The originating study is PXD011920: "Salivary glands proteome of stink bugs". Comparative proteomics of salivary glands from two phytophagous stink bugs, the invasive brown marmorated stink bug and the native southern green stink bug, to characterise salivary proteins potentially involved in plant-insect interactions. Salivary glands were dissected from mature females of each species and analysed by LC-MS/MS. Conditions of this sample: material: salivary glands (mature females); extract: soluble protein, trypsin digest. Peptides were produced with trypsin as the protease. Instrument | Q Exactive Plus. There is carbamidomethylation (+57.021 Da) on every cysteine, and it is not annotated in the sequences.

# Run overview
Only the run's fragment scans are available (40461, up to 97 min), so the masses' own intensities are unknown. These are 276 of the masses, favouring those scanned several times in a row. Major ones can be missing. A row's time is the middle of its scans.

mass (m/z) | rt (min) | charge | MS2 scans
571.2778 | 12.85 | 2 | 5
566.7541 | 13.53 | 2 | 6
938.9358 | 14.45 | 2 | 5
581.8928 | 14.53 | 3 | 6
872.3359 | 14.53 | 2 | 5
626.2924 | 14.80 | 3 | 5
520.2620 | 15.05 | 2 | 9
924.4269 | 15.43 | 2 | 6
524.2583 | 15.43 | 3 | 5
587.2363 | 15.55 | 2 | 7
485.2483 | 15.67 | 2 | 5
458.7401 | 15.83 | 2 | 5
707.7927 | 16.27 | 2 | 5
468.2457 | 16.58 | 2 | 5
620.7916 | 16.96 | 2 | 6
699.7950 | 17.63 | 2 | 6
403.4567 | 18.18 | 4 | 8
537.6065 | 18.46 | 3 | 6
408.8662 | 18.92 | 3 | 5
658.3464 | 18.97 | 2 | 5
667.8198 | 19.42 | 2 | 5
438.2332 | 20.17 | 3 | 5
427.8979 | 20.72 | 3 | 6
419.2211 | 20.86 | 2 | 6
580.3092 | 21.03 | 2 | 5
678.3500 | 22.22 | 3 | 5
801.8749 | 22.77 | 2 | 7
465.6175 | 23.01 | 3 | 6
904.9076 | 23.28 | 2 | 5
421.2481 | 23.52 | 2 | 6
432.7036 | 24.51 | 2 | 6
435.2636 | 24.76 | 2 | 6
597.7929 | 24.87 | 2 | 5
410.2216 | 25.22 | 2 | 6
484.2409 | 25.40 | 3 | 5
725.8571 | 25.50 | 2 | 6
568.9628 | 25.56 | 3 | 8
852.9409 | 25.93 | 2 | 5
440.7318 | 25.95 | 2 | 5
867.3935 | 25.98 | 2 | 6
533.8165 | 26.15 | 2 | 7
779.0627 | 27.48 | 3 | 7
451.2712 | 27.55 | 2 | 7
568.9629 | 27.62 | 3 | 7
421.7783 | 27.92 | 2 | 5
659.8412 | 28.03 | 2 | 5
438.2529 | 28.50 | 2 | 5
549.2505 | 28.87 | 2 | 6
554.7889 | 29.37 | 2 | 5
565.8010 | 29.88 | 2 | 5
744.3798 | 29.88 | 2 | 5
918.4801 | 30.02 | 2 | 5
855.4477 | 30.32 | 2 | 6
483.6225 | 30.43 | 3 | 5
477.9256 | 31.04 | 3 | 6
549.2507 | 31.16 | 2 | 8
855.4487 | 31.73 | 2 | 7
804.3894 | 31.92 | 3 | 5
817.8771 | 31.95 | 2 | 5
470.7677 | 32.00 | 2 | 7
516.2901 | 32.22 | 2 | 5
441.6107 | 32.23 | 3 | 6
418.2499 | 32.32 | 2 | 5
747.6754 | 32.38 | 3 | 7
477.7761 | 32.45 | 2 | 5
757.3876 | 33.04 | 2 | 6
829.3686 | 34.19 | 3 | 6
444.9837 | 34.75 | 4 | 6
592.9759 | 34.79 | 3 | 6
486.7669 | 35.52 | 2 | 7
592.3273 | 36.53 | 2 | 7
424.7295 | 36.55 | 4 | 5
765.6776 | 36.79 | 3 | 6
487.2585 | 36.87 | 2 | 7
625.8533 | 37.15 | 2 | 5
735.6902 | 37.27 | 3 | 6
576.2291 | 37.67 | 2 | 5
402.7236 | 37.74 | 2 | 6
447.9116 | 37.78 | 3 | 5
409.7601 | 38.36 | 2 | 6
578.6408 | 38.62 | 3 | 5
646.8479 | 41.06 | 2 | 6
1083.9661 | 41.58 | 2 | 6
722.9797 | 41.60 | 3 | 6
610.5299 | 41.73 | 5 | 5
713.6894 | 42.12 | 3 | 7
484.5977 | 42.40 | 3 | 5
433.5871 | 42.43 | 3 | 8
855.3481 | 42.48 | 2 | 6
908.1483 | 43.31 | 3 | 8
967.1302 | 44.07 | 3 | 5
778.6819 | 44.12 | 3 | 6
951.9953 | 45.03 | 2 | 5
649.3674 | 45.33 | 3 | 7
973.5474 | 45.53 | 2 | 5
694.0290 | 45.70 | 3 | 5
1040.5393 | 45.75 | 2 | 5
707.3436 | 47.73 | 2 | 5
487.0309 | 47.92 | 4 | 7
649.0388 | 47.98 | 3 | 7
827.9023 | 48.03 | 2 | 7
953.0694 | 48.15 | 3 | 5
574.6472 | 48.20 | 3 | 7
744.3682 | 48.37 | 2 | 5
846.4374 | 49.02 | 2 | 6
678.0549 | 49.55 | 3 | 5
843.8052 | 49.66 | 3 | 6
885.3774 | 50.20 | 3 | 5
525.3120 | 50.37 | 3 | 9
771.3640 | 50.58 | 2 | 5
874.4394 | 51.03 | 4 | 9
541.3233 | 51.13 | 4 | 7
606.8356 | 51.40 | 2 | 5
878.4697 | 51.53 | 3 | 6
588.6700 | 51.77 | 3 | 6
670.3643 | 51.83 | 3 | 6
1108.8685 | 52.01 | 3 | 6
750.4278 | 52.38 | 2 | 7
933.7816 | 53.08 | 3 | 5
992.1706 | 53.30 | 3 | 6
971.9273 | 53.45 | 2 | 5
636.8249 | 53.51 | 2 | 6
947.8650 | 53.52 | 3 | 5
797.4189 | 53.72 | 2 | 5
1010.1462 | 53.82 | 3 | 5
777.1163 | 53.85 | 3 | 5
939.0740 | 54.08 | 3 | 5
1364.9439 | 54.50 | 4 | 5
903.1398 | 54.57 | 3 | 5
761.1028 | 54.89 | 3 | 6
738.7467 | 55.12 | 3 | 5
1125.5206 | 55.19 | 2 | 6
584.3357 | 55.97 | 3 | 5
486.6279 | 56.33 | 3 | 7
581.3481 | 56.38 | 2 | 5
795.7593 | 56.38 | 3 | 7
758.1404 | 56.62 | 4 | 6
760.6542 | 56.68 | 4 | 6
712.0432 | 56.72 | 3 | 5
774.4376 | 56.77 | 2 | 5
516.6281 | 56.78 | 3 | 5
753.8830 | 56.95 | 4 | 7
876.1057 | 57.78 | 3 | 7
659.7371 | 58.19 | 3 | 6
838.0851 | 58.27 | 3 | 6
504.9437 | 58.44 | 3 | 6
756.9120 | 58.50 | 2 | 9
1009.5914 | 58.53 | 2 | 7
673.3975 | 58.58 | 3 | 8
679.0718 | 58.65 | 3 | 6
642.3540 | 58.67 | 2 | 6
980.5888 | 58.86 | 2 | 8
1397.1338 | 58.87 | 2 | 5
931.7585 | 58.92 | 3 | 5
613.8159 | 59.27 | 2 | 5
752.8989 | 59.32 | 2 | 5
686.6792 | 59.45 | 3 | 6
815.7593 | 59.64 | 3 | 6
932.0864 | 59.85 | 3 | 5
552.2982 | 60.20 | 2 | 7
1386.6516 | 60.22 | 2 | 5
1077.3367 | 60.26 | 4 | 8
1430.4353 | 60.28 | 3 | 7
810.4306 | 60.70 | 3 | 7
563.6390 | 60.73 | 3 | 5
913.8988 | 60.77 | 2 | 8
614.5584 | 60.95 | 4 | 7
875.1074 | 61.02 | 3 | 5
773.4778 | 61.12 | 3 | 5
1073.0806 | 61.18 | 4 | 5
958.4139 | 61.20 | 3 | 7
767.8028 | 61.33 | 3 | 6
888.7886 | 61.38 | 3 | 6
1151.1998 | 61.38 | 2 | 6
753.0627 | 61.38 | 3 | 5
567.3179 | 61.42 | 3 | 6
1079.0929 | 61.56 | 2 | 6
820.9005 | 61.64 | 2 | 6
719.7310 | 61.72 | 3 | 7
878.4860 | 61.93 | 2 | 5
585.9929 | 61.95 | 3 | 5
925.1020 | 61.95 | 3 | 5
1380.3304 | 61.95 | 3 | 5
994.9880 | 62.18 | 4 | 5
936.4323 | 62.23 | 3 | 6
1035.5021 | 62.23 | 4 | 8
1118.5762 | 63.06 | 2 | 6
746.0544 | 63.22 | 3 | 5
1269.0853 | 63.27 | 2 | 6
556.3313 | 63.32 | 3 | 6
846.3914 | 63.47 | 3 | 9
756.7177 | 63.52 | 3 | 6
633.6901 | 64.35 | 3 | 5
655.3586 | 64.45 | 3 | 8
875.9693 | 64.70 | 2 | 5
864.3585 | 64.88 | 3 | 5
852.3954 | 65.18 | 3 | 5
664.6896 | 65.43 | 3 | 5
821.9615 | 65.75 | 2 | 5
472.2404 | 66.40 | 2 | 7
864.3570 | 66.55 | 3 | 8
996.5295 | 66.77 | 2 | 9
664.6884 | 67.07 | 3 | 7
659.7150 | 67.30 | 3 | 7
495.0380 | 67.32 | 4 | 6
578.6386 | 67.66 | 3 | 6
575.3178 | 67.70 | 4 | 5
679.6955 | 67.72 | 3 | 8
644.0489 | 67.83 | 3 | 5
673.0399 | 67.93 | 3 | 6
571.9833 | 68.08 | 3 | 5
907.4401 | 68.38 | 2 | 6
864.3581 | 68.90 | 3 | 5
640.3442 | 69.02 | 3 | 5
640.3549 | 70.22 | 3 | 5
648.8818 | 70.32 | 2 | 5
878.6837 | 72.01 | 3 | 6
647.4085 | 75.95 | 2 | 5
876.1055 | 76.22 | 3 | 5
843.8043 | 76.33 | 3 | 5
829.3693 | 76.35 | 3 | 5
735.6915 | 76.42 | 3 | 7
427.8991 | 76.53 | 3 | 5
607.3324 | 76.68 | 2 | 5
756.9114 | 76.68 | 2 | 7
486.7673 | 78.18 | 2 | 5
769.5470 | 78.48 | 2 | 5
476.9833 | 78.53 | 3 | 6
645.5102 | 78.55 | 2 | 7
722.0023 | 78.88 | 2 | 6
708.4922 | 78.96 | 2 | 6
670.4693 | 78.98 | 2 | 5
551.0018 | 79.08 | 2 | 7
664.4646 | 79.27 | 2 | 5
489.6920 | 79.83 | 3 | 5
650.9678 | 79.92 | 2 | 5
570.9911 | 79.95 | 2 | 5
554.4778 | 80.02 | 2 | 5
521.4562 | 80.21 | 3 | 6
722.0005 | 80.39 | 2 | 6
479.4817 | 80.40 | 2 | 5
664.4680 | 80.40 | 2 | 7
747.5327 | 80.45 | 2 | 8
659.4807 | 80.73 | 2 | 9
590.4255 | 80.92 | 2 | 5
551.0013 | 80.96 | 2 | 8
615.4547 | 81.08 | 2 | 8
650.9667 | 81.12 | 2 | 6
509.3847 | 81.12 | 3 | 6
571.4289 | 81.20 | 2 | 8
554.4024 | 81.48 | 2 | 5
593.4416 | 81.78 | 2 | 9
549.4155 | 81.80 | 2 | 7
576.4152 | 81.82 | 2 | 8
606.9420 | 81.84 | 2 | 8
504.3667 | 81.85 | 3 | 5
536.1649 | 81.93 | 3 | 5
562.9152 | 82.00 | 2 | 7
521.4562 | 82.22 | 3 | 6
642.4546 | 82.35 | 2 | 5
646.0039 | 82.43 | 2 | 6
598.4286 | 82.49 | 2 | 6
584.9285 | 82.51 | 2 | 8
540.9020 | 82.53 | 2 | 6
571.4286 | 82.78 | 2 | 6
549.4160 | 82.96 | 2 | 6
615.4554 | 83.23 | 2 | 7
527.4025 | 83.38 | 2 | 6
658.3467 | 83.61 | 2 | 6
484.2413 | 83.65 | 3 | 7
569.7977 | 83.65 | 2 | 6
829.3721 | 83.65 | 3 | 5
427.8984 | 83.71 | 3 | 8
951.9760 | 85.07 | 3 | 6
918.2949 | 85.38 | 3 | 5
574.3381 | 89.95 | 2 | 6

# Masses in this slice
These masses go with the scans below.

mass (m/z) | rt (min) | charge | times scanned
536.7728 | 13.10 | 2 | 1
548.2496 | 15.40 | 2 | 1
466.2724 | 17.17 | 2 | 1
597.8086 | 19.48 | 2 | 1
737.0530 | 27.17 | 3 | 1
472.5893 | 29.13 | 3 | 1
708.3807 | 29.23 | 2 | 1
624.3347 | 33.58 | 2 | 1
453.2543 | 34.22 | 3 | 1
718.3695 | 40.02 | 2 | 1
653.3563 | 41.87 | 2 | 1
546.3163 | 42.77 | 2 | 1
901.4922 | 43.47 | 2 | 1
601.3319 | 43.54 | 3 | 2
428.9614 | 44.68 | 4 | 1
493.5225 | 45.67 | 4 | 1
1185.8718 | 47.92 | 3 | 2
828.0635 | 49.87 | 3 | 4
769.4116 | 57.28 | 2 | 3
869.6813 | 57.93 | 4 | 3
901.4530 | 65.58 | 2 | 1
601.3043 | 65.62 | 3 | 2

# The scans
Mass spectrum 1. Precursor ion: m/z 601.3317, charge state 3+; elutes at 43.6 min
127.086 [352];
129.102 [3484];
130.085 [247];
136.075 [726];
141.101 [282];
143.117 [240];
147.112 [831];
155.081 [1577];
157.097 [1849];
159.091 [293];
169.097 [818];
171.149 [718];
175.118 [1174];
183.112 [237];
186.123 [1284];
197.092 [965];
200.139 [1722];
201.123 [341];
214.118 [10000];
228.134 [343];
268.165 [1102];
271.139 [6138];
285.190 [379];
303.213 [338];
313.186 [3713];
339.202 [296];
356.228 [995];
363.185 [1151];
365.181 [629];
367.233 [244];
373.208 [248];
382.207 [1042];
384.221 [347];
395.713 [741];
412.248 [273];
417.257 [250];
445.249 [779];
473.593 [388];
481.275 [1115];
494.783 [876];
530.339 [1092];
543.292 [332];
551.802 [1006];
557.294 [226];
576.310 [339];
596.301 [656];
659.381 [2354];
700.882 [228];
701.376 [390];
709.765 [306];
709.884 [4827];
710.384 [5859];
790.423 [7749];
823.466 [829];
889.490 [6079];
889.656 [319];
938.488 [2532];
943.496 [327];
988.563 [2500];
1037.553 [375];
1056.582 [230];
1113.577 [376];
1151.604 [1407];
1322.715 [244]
What each peak is:
147.112: y1 +K
363.185: y3 +SE
710.384: y6 +PHI
823.466: y7 +L
938.488: y8 +D
1037.553: y9 +V
1151.604: y10 +N
576.310: y10^2+
709.884: y13^2+ +PGI
157.097: b2 +GV
271.139: b3 +N
384.221: b4 +L
481.275: b5 +P
130.085: y1-NH3
596.301: y5-NH3
700.882: y13-H2O^2+
701.376: y13-NH3^2+
129.102: a2
356.228: a4
268.165: internal LPG
382.207: internal NLPG
Peptide call: GVNLPGINVDLPHISEK
Probability: 0.99

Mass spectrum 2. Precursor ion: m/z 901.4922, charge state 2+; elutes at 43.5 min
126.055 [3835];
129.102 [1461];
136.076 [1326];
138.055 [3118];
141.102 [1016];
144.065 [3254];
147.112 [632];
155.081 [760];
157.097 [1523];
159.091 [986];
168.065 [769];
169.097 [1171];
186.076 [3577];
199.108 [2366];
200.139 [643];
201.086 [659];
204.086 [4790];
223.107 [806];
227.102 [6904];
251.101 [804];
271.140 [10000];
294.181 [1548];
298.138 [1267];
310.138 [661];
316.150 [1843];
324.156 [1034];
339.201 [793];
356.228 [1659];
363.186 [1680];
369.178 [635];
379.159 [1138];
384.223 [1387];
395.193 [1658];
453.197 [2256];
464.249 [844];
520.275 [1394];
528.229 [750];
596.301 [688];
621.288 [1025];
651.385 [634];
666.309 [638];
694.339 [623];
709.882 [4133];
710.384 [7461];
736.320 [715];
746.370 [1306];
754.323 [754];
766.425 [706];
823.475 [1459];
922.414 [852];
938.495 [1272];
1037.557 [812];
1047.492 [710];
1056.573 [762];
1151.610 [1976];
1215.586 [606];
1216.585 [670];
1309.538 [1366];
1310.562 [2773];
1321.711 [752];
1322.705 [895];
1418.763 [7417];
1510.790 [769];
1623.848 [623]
The same neutral mass as scan 1, in a different charge state and at about the same time. The peaks in common include that scan's y1, y3, y6, y7, y8, y9, y10 and y13^2+.
What each peak is:
147.112: y1 +K
363.186: y3 +SE
710.384: y6 +PHI
823.475: y7 +L
938.495: y8 +D
1037.557: y9 +V
1151.610: y10 +N
1321.711: y12 +GI
1418.763: y13 +P
709.882: y13^2+
766.425: y14^2+ +L
157.097: b2 +GV
271.140: b3 +N
384.223: b4 +L
651.385: b7 +PGI
596.301: y5-NH3
464.249: b5-NH3
129.102: a2
356.228: a4
1322.705: y12 isotope
Peptide call: GVNLPGINVDLPHISEK
Probability: 0.99

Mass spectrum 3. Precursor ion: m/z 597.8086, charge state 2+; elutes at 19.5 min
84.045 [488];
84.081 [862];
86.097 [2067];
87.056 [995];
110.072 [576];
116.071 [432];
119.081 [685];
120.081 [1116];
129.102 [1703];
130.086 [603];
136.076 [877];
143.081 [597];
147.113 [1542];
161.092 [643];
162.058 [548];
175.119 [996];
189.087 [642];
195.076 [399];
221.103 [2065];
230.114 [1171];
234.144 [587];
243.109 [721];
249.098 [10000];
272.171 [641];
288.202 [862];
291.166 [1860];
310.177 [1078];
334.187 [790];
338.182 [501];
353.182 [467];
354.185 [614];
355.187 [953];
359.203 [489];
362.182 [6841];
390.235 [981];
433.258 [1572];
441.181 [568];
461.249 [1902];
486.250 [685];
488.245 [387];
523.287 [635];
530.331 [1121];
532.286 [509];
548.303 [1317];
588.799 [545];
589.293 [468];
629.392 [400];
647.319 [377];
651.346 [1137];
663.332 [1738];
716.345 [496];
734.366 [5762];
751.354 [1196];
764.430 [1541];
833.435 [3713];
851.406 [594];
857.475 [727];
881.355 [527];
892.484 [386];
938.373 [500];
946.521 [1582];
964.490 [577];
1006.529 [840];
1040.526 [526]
What each peak is:
147.113: y1 +K
310.177: y2 +Y
523.287: y4 +NV
651.346: y5 +Q
764.430: y6 +L
892.484: y7 +Q
1006.529: y8 +N
189.087: b2 +ST
129.102: y1-H2O
130.086: y1-NH3
161.092: a2
588.799: precursor-H2O^2+
589.293: precursor-NH3^2+
84.045: imm Q-NH3
84.081: imm K-NH3
86.097: imm L/I
87.056: imm N
136.076: imm Y
Peptide call: STNQLQNVYK
Probability: 0.99

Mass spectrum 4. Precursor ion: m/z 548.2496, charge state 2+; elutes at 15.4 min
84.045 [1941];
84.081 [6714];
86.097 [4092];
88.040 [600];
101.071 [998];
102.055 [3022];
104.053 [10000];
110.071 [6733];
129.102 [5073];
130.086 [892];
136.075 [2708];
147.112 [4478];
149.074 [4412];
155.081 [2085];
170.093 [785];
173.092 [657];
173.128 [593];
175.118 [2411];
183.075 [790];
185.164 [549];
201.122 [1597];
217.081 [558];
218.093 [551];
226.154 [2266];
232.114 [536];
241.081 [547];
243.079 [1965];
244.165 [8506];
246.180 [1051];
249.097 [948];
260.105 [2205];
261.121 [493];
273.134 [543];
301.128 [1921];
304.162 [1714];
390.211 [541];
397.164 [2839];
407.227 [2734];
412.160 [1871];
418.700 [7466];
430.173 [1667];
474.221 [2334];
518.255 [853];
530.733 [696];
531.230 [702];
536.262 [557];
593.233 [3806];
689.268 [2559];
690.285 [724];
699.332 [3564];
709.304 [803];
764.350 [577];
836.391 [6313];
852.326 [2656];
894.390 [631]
What each peak is:
147.112: y1 +K
244.165: y2 +P
407.227: y3 +Y
699.332: y5 +YE
836.391: y6 +H
418.700: y6^2+
260.105: b2 +MQ
397.164: b3 +H
689.268: b5 +YE
852.326: b6 +Y
129.102: y1-H2O
130.086: y1-NH3
226.154: y2-H2O
518.255: y4-H2O
243.079: b2-NH3
261.121: internal YP
273.134: internal HY-CO
301.128: internal HY
412.160: internal HYE-H2O
430.173: internal HYE
593.233: internal HYEY
84.045: imm E-H2O
84.081: imm K-NH3
101.071: imm Q
102.055: imm E
104.053: imm M
110.071: imm H
136.075: imm Y
Peptide call: MQHYEYPK
Probability: 0.99

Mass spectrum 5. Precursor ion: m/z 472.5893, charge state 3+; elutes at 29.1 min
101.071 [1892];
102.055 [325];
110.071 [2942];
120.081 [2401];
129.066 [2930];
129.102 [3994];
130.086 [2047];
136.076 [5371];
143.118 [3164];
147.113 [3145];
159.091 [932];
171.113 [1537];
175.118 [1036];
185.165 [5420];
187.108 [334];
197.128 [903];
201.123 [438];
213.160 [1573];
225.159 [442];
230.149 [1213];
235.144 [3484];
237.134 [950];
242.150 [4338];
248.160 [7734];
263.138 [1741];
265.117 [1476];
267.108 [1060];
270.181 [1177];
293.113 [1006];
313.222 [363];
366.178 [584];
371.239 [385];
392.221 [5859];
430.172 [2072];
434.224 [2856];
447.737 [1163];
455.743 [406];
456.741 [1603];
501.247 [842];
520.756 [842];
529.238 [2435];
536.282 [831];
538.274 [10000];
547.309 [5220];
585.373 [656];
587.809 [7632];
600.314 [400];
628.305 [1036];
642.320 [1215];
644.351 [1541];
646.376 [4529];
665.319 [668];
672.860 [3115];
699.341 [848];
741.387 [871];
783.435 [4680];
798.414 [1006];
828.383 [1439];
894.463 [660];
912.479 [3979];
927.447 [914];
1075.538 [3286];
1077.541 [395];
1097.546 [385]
What each peak is:
147.113: y1 +K
248.160: y2 +T
434.224: y4 +GE
547.309: y5 +L
646.376: y6 +V
783.435: y7 +H
392.221: y7^2+
912.479: y8 +E
456.741: y8^2+
1075.538: y9 +Y
538.274: y9^2+
587.809: y10^2+ +V
644.351: y11^2+ +L
672.860: y12^2+ +G
129.066: b2 +AG
242.150: b3 +L
129.102: y1-H2O
130.086: y1-NH3
230.149: y2-H2O
894.463: y8-H2O
447.737: y8-H2O^2+
101.071: a2
143.118: internal GL-CO
171.113: internal GL
185.165: internal LV-CO
213.160: internal LV
235.144: internal VY-CO
237.134: internal HV
263.138: internal VY
265.117: internal YE-CO
267.108: internal EH
270.181: internal GLV
293.113: internal YE
366.178: internal EHV
430.172: internal YEH
529.238: internal VYEH
102.055: imm E
110.071: imm H
136.076: imm Y
Peptide call: AGLVYEHVLGETK
Probability: 0.99

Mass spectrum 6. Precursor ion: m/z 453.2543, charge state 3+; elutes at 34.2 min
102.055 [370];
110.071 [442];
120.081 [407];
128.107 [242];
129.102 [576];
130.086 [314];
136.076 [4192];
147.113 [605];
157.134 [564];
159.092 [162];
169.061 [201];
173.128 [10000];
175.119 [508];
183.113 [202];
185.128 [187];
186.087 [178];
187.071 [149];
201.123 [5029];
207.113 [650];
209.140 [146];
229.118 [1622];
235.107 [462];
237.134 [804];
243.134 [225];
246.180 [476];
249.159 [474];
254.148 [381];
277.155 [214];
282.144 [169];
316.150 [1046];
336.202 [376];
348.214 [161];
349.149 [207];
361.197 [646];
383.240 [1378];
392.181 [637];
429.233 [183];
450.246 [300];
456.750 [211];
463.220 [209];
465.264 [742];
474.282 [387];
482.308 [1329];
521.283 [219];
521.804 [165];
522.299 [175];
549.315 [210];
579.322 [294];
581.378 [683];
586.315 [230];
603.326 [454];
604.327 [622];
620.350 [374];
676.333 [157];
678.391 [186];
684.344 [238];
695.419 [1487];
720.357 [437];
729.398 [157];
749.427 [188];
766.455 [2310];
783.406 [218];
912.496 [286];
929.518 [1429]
What each peak is:
147.113: y1 +K
246.180: y2 +V
383.240: y3 +H
482.308: y4 +V
581.378: y5 +V
695.419: y6 +N
348.214: y6^2+
766.455: y7 +A
929.518: y8 +Y
465.264: y8^2+
521.804: y9^2+ +L
579.322: y10^2+ +D
201.123: b2 +SL
316.150: b3 +D
429.233: b4 +L
129.102: y1-H2O
130.086: y1-NH3
678.391: y6-NH3
749.427: y7-NH3
912.496: y8-NH3
456.750: y8-NH3^2+
183.113: b2-H2O
173.128: a2
186.087: internal AN
207.113: internal YA-CO
209.140: internal VH-CO
229.118: internal LD
235.107: internal YA
237.134: internal VH
249.159: internal LY-CO
277.155: internal LY
336.202: internal VVH
349.149: internal YAN
392.181: internal DLY
450.246: internal NVVH
463.220: internal DLYA
110.071: imm H
136.076: imm Y
Peptide call: SLDLYANVVHVK
Probability: 0.99

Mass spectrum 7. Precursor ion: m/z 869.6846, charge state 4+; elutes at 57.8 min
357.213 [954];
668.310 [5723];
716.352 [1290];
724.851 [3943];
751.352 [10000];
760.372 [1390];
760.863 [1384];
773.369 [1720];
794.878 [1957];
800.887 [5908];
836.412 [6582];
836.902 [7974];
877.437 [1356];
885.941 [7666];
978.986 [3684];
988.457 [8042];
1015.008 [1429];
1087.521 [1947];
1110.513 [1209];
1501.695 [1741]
What each peak is:
716.352: y6
773.369: y7 +G
988.457: y9 +SQ
1087.521: y10 +V
1501.695: y14
751.352: y14^2+
800.887: y15^2+ +V
836.412: y16^2+ +A
885.941: y17^2+ +V
978.986: y19^2+ +SV
1110.513: b10
668.310: b12^2+ +PQ
724.851: b13^2+ +L
760.372: b14^2+ +A
877.437: y17-NH3^2+
794.878: b15-H2O^2+
357.213: internal ASVV
Peptide call: ALENEISSHEPQLASVVAVGEDLVSQGHFGAER
Probability: 0.90

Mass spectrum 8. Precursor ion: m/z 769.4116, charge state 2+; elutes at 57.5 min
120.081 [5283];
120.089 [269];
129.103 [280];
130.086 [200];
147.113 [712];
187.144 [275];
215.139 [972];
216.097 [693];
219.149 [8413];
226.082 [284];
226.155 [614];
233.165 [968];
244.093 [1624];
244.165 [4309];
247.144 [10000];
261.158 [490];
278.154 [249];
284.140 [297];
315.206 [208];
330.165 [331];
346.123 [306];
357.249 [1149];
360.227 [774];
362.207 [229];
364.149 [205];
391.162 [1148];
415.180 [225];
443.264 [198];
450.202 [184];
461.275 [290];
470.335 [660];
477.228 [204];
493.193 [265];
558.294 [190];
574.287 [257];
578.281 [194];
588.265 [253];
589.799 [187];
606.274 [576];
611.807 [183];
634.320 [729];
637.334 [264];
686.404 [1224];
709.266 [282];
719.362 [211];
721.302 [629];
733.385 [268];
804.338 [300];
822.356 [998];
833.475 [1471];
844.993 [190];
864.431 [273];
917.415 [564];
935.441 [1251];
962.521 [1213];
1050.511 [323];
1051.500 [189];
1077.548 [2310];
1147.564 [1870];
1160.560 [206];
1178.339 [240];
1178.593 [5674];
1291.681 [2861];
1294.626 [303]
What each peak is:
147.113: y1 +K
244.165: y2 +P
357.249: y3 +L
470.335: y4 +L
686.404: y6 +TD
833.475: y7 +F
962.521: y8 +E
1077.548: y9 +D
1178.593: y10 +T
589.799: y10^2+
1291.681: y11 +I
247.144: b2 +VF
360.227: b3 +I
461.275: b4 +T
129.103: y1-H2O
130.086: y1-NH3
226.155: y2-H2O
637.334: y11-H2O^2+
443.264: b4-H2O
558.294: b5-H2O
935.441: b8-H2O
219.149: a2
187.144: internal IT-CO
215.139: internal IT
233.165: internal FI-CO
261.158: internal FI
330.165: internal ITD
346.123: internal TDE
362.207: internal FIT
364.149: internal FTD
493.193: internal TDEF
120.081: imm F
Peptide call: VFITDEFTDLLPK
Probability: 0.99

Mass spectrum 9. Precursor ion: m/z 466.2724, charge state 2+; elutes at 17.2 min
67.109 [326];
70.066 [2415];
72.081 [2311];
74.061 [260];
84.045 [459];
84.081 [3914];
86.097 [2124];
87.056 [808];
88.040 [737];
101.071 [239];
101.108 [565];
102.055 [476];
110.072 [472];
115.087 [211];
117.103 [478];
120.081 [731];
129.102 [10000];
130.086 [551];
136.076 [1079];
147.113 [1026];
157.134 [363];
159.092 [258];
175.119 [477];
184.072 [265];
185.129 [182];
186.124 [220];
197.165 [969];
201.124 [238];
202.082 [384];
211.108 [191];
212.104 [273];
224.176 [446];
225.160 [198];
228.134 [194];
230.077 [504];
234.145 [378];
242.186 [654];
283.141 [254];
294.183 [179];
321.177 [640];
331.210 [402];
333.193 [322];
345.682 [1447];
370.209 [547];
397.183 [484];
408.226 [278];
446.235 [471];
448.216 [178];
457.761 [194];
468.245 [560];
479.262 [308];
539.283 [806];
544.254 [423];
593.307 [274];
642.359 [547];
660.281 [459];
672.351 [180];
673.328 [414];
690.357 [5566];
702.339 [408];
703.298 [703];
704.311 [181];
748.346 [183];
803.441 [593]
What each peak is:
147.113: y1 +K
294.183: y2 +F
408.226: y3 +N
479.262: y4 +A
593.307: y5 +N
690.357: y6 +P
345.682: y6^2+
803.441: y7 +L
242.186: b2 +KL
129.102: y1-H2O
130.086: y1-NH3
673.328: y6-NH3
224.176: b2-H2O
225.160: b2-NH3
101.108: a1
457.761: precursor-NH3^2+
283.141: internal PNA
397.183: internal PNAN
544.254: internal PNANF
70.066: imm P
84.081: imm K-NH3
86.097: imm L/I
87.056: imm N
120.081: imm F
Peptide call: KLPNANFK
Probability: 0.99

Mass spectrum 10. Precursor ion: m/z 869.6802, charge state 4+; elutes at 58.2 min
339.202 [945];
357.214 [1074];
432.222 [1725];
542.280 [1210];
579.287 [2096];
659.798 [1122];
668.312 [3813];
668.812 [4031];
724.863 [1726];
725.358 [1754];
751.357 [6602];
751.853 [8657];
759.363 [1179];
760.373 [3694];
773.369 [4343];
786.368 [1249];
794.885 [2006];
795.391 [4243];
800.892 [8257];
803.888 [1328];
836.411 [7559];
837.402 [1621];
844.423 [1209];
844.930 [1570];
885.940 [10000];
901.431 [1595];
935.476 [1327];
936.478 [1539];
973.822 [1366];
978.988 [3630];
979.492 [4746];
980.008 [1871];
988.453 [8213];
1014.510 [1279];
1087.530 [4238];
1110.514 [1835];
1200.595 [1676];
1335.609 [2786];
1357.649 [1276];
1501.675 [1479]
The same precursor as scan 7 and at about the same time. The peaks in common include that scan's y9, y10, y14, y14^2+, y15^2+, y16^2+, y17^2+ and y19^2+.
What each peak is:
432.222: y4
579.287: y5 +F
773.369: y7 +GH
901.431: y8 +Q
988.453: y9 +S
1087.530: y10 +V
1200.595: y11 +L
1501.675: y14 +GED
751.357: y14^2+
800.892: y15^2+ +V
836.411: y16^2+ +A
885.940: y17^2+ +V
935.476: y18^2+ +V
978.988: y19^2+ +S
1014.510: y20^2+ +A
973.822: y28^3+
1110.514: b10
1335.609: b12 +PQ
668.312: b12^2+
724.863: b13^2+ +L
760.373: b14^2+ +A
803.888: b15^2+ +S
659.798: b12-NH3^2+
751.853: b14-NH3^2+
794.885: b15-H2O^2+
795.391: b15-NH3^2+
844.423: b16-H2O^2+
979.492: b19-NH3^2+
339.202: internal PQL
357.214: internal ASVV
668.812: b12^2+ isotope
844.930: b16-H2O^2+ isotope
Peptide call: ALENEISSHEPQLASVVAVGEDLVSQGHFGAER
Probability: 0.99

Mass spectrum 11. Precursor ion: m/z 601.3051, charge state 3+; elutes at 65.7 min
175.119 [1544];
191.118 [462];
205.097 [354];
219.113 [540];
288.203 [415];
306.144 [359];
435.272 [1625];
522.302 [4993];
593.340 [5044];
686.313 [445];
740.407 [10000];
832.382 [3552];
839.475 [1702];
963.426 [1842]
What each peak is:
175.119: y1 +R
288.203: y2 +I
435.272: y3 +F
522.302: y4 +S
593.340: y5 +A
740.407: y6 +F
839.475: y7 +V
205.097: b2 +FG
832.382: b8
963.426: b9 +M
191.118: internal FA-CO
219.113: internal FA
306.144: internal FAS
Peptide call: FGVEQGVDMVFASFIR
Probability: 0.99

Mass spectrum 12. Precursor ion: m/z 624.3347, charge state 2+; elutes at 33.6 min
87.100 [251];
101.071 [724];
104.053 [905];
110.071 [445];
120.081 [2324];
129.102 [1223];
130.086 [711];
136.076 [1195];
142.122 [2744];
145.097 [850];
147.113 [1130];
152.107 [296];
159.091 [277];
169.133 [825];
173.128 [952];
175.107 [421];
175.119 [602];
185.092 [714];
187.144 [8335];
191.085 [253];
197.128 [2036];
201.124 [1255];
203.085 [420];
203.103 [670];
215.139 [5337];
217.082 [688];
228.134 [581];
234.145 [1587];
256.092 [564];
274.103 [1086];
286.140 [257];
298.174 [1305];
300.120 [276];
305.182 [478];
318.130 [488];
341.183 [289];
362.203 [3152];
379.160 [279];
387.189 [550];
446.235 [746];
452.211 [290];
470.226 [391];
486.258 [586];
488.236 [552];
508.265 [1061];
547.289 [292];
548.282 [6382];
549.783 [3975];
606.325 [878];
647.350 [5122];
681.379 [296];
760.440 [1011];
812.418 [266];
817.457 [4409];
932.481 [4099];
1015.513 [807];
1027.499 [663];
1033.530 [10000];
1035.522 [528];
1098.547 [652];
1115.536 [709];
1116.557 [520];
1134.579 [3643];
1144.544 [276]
What each peak is:
147.113: y1 +K
234.145: y2 +S
305.182: y3 +A
362.203: y4 +G
548.282: y5 +W
647.350: y6 +V
760.440: y7 +L
817.457: y8 +G
932.481: y9 +D
1033.530: y10 +T
1134.579: y11 +T
215.139: b2 +IT
488.236: b5 +TDG
129.102: y1-H2O
130.086: y1-NH3
1015.513: y10-H2O
508.265: y10-H2O^2+
197.128: b2-H2O
298.174: b3-H2O
470.226: b5-H2O
187.144: a2
175.107: internal TT-CO
185.092: internal TT-H2O
203.103: internal TT
217.082: internal TD
256.092: internal TDG-H2O
274.103: internal TDG
286.140: internal DGL
300.120: internal TTD-H2O
318.130: internal TTD
387.189: internal TDGL
159.091: imm W
Peptide call: ITTDGLVWGASK
Probability: 0.99

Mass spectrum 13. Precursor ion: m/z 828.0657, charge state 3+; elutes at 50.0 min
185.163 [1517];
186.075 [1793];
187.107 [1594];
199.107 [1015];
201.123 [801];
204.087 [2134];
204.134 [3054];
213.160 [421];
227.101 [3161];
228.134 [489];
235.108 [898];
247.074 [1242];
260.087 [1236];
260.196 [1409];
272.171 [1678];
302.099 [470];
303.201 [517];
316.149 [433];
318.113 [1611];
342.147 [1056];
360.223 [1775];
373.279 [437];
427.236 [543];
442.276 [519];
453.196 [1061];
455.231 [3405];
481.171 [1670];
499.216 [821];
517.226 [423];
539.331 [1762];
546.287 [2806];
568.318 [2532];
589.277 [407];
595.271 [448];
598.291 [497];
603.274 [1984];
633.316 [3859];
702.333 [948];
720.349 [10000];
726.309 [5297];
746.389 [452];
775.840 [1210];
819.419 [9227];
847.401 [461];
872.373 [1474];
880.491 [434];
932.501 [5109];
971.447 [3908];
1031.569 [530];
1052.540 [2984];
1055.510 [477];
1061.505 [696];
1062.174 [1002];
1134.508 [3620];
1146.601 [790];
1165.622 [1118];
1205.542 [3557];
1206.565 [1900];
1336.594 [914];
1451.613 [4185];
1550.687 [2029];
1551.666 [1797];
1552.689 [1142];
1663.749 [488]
What each peak is:
204.134: y2 +GK
303.201: y3 +V
360.223: y4 +G
546.287: y6 +GE
633.316: y7 +S
720.349: y8 +S
819.419: y9 +V
932.501: y10 +L
1031.569: y11 +V
1146.601: y12 +D
872.373: b7
971.447: b8 +V
1134.508: b9 +Y
1205.542: b10 +A
603.274: b10^2+
1336.594: b11 +M
1451.613: b12 +D
726.309: b12^2+
1550.687: b13 +V
775.840: b13^2+
1663.749: b14 +L
187.107: y2-NH3
702.333: y8-H2O
235.108: a2
185.163: internal VL-CO
213.160: internal VL
247.074: internal MD
318.113: internal AMD
481.171: internal YAMD
Peptide call: FDLETHEVYAMDVLVSSGEGVGK
Probability: 0.99

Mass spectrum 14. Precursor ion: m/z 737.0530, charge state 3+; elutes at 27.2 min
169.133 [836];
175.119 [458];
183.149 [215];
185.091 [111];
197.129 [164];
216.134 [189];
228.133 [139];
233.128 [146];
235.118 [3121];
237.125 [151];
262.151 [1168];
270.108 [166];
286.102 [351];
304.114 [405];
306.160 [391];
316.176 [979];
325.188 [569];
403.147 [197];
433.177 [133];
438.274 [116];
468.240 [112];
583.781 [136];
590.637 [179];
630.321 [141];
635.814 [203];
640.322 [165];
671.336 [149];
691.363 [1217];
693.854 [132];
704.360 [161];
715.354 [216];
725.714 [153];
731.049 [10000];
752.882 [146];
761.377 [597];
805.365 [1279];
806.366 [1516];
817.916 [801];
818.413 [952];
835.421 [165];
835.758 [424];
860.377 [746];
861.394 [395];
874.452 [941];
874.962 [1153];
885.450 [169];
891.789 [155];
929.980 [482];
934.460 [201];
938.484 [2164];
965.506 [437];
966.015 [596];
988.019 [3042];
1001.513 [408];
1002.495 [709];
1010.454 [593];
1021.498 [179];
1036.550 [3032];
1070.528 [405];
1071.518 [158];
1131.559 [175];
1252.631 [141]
What each peak is:
175.119: y1 +R
262.151: y2 +S
1010.454: y9
583.781: y10^2+ +R
640.322: y11^2+ +I
704.360: y12^2+ +Q
761.377: y13^2+ +N
817.916: y14^2+ +L
874.452: y15^2+ +L
938.484: y16^2+ +Q
988.019: y17^2+ +V
1036.550: y18^2+ +P
691.363: y18^3+
235.118: b2 +HP
929.980: y16-NH3^2+
316.176: b3-H2O
965.506: b17-H2O^2+
731.049: precursor-H2O^3+
169.133: internal PV-CO
197.129: internal PV
228.133: internal VQ
286.102: internal SES-H2O
304.114: internal SES
325.188: internal PVQ
438.274: internal PVQL
818.413: y14^2+ isotope
874.962: y15^2+ isotope
966.015: b17-H2O^2+ isotope
Peptide call: HPVQLLNQIRPGSQYSESR
Probability: 0.99

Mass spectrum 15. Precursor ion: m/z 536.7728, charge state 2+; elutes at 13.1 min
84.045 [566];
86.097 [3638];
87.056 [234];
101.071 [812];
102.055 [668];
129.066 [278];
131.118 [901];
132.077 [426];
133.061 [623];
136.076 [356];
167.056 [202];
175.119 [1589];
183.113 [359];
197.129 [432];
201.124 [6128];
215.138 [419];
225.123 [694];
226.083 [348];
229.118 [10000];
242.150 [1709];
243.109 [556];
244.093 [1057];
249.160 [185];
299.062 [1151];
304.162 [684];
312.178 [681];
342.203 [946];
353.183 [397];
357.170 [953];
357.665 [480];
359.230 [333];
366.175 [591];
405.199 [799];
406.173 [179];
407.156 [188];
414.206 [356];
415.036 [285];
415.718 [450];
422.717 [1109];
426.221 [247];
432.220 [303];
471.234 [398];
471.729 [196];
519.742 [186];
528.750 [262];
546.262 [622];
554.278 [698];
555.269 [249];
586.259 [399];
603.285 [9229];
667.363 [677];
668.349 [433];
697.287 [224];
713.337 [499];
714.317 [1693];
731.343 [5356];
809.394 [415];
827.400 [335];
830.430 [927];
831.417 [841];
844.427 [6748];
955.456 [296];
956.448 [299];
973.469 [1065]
What each peak is:
175.119: y1 +R
304.162: y2 +E
432.220: y3 +Q
546.262: y4 +N
603.285: y5 +G
731.343: y6 +Q
366.175: y6^2+
844.427: y7 +L
422.717: y7^2+
973.469: y8 +E
229.118: b2 +VE
342.203: b3 +L
414.206: y3-H2O
586.259: y5-NH3
713.337: y6-H2O
714.317: y6-NH3
357.170: y6-H2O^2+
357.665: y6-NH3^2+
827.400: y7-NH3
955.456: y8-H2O
956.448: y8-NH3
201.124: a2
242.150: internal LQ
243.109: internal NQ
84.045: imm E-H2O
86.097: imm L/I
87.056: imm N
101.071: imm Q
102.055: imm E
Peptide call: VELQGNQER
Probability: 0.99

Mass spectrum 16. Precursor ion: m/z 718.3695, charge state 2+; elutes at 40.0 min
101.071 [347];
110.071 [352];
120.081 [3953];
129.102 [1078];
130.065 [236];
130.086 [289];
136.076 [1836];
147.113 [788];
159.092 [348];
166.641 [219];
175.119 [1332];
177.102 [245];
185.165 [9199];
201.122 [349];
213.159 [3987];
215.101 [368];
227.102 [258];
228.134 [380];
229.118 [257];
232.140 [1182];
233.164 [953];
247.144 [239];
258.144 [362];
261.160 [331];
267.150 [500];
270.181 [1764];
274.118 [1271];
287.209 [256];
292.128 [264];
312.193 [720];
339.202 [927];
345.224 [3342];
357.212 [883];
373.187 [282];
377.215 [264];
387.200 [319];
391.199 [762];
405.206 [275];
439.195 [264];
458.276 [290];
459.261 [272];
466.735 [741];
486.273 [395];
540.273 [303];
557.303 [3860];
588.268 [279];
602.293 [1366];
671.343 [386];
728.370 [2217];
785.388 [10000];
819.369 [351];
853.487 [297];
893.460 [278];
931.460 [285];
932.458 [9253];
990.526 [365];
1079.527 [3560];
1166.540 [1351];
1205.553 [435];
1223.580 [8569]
What each peak is:
175.119: y1 +R
232.140: y2 +G
345.224: y3 +L
557.303: y5 +PD
671.343: y6 +N
728.370: y7 +G
785.388: y8 +G
932.458: y9 +F
466.735: y9^2+
1079.527: y10 +F
1223.580: y12 +GS
213.159: b2 +VI
270.181: b3 +G
357.212: b4 +S
339.202: b4-H2O
486.273: b5-H2O
185.165: a2
201.122: internal DL-CO
229.118: internal DL
258.144: internal IGS
274.118: internal GSF-H2O
292.128: internal GSF
439.195: internal GSFF
120.081: imm F
Peptide call: VIGSFFGGNPDLGR
Probability: 0.99

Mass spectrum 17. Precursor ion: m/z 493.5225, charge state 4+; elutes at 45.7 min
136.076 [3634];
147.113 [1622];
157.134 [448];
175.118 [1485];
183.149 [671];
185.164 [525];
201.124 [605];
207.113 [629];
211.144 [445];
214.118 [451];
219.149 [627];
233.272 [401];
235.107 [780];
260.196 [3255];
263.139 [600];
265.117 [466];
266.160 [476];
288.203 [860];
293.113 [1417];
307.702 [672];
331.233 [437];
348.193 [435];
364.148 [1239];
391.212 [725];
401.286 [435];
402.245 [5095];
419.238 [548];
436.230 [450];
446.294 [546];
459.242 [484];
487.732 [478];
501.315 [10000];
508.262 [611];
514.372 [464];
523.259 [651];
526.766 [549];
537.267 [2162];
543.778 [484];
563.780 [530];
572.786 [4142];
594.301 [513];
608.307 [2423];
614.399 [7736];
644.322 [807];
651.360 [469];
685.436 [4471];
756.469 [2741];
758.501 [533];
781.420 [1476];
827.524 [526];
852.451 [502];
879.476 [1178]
What each peak is:
175.118: y1 +R
288.203: y2 +L
402.245: y3 +N
501.315: y4 +V
614.399: y5 +L
307.702: y5^2+
685.436: y6 +A
756.469: y7 +A
266.160: b2 +HK
781.420: b7
391.212: b7^2+
537.267: b9^2+ +YE
572.786: b10^2+ +A
608.307: b11^2+ +A
563.780: b10-H2O^2+
201.124: internal TV
214.118: internal VN
263.139: internal VY
265.117: internal YE-CO
293.113: internal YE
364.148: internal YEA
136.076: imm Y
Peptide call: HKSETVVYEAAAALVNLR
Probability: 0.99

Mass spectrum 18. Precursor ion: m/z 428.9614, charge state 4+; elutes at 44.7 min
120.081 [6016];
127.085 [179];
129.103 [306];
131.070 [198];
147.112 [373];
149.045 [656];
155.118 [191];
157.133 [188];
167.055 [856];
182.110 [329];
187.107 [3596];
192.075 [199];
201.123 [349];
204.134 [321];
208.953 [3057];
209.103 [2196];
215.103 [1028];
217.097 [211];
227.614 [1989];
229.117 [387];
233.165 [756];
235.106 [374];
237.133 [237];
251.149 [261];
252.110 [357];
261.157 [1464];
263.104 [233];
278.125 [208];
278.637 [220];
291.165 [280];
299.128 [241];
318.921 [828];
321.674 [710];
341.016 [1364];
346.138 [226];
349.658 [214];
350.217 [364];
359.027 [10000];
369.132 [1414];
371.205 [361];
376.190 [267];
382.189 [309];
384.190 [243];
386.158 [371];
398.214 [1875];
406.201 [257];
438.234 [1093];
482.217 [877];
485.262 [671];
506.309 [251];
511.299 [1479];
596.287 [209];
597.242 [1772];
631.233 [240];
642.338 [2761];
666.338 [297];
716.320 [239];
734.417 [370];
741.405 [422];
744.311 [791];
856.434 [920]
What each peak is:
147.112: y1 +K
261.157: y2 +N
398.214: y3 +H
511.299: y4 +L
642.338: y5 +M
321.674: y5^2+
741.405: y6 +V
371.205: y6^2+
856.434: y7 +D
485.262: y8^2+ +L
209.103: b2 +AH
369.132: b3 +C
482.217: b4 +I
597.242: b5 +D
299.128: b5^2+
744.311: b6 +F
129.103: y1-H2O
716.320: a6
187.107: internal DV-CO
201.123: internal ID-CO
215.103: internal DV
229.117: internal ID
235.106: internal DF-CO
251.149: internal LH
252.110: internal HN
263.104: internal DF
382.189: internal MLH
120.081: imm F
Peptide call: AHCIDFLDVMLHNK
Probability: 0.99
Apparently also in the isolation window: VHLVGLDIFSGK, charge 3, m/z 428.92; its peaks: y2 204.134, b2 237.133, y3 291.165, b3 350.217, y4 438.234, b5 506.309, b7 734.417

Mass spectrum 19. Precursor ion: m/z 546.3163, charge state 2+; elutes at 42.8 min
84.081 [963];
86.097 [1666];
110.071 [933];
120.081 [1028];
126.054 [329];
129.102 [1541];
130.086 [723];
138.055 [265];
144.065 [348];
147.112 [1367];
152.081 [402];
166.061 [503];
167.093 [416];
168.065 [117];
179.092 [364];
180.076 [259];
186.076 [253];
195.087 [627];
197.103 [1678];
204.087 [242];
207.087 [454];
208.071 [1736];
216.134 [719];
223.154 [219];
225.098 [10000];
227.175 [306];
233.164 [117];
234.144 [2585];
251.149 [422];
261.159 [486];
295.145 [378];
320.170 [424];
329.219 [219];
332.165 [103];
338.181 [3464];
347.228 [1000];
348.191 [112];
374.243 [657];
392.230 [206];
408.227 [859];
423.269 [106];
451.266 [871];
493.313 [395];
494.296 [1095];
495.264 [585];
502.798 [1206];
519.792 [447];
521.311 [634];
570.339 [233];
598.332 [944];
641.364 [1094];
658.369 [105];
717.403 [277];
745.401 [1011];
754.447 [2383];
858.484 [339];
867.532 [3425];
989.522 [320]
What each peak is:
147.112: y1 +K
234.144: y2 +S
347.228: y3 +L
494.296: y4 +F
641.364: y5 +F
754.447: y6 +L
867.532: y7 +L
502.798: y8^2+ +H
225.098: b2 +SH
338.181: b3 +L
451.266: b4 +L
598.332: b5 +F
745.401: b6 +F
858.484: b7 +L
129.102: y1-H2O
130.086: y1-NH3
216.134: y2-H2O
329.219: y3-H2O
207.087: b2-H2O
320.170: b3-H2O
197.103: a2
423.269: a4
570.339: a5
717.403: a6
223.154: internal HL-CO
227.175: internal LL
233.164: internal LF-CO
251.149: internal HL
261.159: internal LF
295.145: internal FF
348.191: internal FLS
374.243: internal LLF
408.227: internal LFF
521.311: internal LLFF
84.081: imm K-NH3
86.097: imm L/I
110.071: imm H
120.081: imm F
Peptide call: SHLLFFLSK
Probability: 0.99

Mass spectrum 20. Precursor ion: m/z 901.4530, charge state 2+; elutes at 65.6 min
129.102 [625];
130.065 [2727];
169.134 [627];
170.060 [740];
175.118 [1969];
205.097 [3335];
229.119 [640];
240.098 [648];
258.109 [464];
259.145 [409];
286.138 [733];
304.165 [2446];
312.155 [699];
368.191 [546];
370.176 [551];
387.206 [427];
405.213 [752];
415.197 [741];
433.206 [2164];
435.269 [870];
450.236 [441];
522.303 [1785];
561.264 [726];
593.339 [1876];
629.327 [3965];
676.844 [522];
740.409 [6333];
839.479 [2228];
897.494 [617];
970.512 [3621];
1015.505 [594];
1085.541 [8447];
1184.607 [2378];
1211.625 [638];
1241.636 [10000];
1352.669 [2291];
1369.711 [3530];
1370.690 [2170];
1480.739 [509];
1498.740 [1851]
Same neutral mass as scan 11, in a different charge state and at about the same time. Shared peaks include scan 11's b2, y1, y3, y4, y5, y6 and y7.
What each peak is:
175.118: y1 +R
435.269: y3 +FI
522.303: y4 +S
593.339: y5 +A
740.409: y6 +F
839.479: y7 +V
970.512: y8 +M
1085.541: y9 +D
1184.607: y10 +V
1241.636: y11 +G
1369.711: y12 +Q
1498.740: y13 +E
205.097: b2 +FG
304.165: b3 +V
433.206: b4 +E
561.264: b5 +Q
1352.669: y12-NH3
676.844: y12-NH3^2+
1480.739: y13-H2O
415.197: b4-H2O
405.213: a4
229.119: internal VE
240.098: internal EQ-H2O
258.109: internal EQ
286.138: internal GVE
Peptide call: FGVEQGVDMVFASFIR
Probability: 0.99

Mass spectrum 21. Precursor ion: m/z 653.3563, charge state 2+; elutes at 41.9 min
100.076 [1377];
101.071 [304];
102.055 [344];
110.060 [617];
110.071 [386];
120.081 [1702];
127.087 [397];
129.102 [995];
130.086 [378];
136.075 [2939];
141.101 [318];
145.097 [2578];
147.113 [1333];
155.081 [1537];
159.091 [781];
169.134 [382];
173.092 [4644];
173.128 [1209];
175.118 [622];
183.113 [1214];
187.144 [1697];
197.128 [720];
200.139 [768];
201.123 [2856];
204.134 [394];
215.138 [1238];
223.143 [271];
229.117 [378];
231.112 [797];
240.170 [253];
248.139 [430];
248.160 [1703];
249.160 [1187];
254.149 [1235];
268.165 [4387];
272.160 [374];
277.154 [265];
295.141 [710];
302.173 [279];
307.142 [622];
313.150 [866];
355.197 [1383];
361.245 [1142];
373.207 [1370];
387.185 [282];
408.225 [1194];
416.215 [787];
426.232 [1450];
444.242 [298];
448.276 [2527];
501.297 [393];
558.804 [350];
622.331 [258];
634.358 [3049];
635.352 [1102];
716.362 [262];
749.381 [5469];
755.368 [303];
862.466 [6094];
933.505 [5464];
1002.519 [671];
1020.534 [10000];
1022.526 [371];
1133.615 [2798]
What each peak is: -
Peptide call: unidentified

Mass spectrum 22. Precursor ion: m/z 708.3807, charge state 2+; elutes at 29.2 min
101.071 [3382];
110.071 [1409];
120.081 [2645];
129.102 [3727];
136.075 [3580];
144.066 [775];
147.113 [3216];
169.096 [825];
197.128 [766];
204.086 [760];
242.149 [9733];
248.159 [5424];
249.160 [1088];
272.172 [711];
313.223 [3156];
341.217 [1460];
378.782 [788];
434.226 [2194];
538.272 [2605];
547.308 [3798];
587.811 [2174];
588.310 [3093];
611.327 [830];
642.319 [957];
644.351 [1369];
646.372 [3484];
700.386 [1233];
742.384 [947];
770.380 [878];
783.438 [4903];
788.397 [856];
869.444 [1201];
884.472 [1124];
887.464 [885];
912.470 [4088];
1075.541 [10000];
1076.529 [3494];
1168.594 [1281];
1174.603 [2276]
Same neutral mass as scan 5, at another charge and at about the same time. Shared peaks include that scan's y5, y6, y7, y8, y9, y9^2+, y10^2+ and y11^2+.
What each peak is:
147.113: y1 +K
248.159: y2 +T
434.226: y4 +GE
547.308: y5 +L
646.372: y6 +V
783.438: y7 +H
912.470: y8 +E
1075.541: y9 +Y
538.272: y9^2+
1174.603: y10 +V
587.811: y10^2+
644.351: y11^2+ +L
242.149: b3 +AGL
341.217: b4 +V
770.380: b7 +YEH
869.444: b8 +V
1168.594: b11 +LGE
129.102: y1-H2O
101.071: a2
313.223: a4
742.384: a7
110.071: imm H
136.075: imm Y
588.310: y10^2+ isotope
Peptide call: AGLVYEHVLGETK
Probability: 0.99

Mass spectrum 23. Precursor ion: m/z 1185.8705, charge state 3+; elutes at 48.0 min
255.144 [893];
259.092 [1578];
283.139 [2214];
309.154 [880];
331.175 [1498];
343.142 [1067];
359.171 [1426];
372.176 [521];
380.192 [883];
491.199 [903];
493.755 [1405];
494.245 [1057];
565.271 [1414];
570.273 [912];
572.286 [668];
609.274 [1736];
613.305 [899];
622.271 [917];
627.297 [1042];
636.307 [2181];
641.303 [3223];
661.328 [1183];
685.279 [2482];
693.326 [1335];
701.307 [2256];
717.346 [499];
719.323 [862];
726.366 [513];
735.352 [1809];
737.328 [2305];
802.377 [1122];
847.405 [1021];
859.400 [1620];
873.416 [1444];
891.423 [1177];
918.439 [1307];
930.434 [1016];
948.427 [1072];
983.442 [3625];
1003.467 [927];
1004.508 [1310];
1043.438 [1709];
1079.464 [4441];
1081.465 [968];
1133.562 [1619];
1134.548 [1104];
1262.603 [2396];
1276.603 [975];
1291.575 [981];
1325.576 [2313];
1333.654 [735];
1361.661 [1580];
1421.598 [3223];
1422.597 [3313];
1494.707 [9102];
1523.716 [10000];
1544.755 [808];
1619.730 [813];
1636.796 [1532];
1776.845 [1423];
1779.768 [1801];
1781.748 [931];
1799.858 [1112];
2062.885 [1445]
What each peak is:
491.199: y4
802.377: y7 +PTI
859.400: y8 +G
930.434: y9 +A
1494.707: y16
1776.845: y20
737.328: b7
948.427: b10 +PGG
1079.464: b11 +M
1421.598: b15
1779.768: b19
719.323: b7-H2O
283.139: internal PNA
309.154: internal PPN
343.142: internal GGMP
359.171: internal PGGF
372.176: internal IEE
380.192: internal APPN
570.273: internal PTIEE
1422.597: b15 isotope
Peptide call: LYQSGGMPGGMPGGMPGGFPGGAPPNAGGAAGPTIEEVD
Probability: 0.90

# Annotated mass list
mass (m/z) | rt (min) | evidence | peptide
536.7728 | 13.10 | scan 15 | VELQGNQER
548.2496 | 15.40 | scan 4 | MQHYEYPK
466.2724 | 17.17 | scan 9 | KLPNANFK
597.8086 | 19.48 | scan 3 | STNQLQNVYK
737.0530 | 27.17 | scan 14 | HPVQLLNQIRPGSQYSESR
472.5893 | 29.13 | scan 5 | AGLVYEHVLGETK
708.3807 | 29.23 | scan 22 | AGLVYEHVLGETK
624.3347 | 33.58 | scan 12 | ITTDGLVWGASK
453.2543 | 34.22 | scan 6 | SLDLYANVVHVK
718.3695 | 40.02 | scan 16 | VIGSFFGGNPDLGR
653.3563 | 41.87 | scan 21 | unlabelled
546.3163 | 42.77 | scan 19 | SHLLFFLSK
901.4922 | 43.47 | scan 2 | GVNLPGINVDLPHISEK
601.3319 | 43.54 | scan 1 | GVNLPGINVDLPHISEK
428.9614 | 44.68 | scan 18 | AHCIDFLDVMLHNK
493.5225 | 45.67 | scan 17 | HKSETVVYEAAAALVNLR
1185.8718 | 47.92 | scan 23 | LYQSGGMPGGMPGGMPGGFPGGAPPNAGGAAGPTIEEVD
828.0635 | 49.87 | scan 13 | FDLETHEVYAMDVLVSSGEGVGK
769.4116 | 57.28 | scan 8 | VFITDEFTDLLPK
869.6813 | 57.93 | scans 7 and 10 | ALENEISSHEPQLASVVAVGEDLVSQGHFGAER
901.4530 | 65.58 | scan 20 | FGVEQGVDMVFASFIR
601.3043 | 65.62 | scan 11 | FGVEQGVDMVFASFIR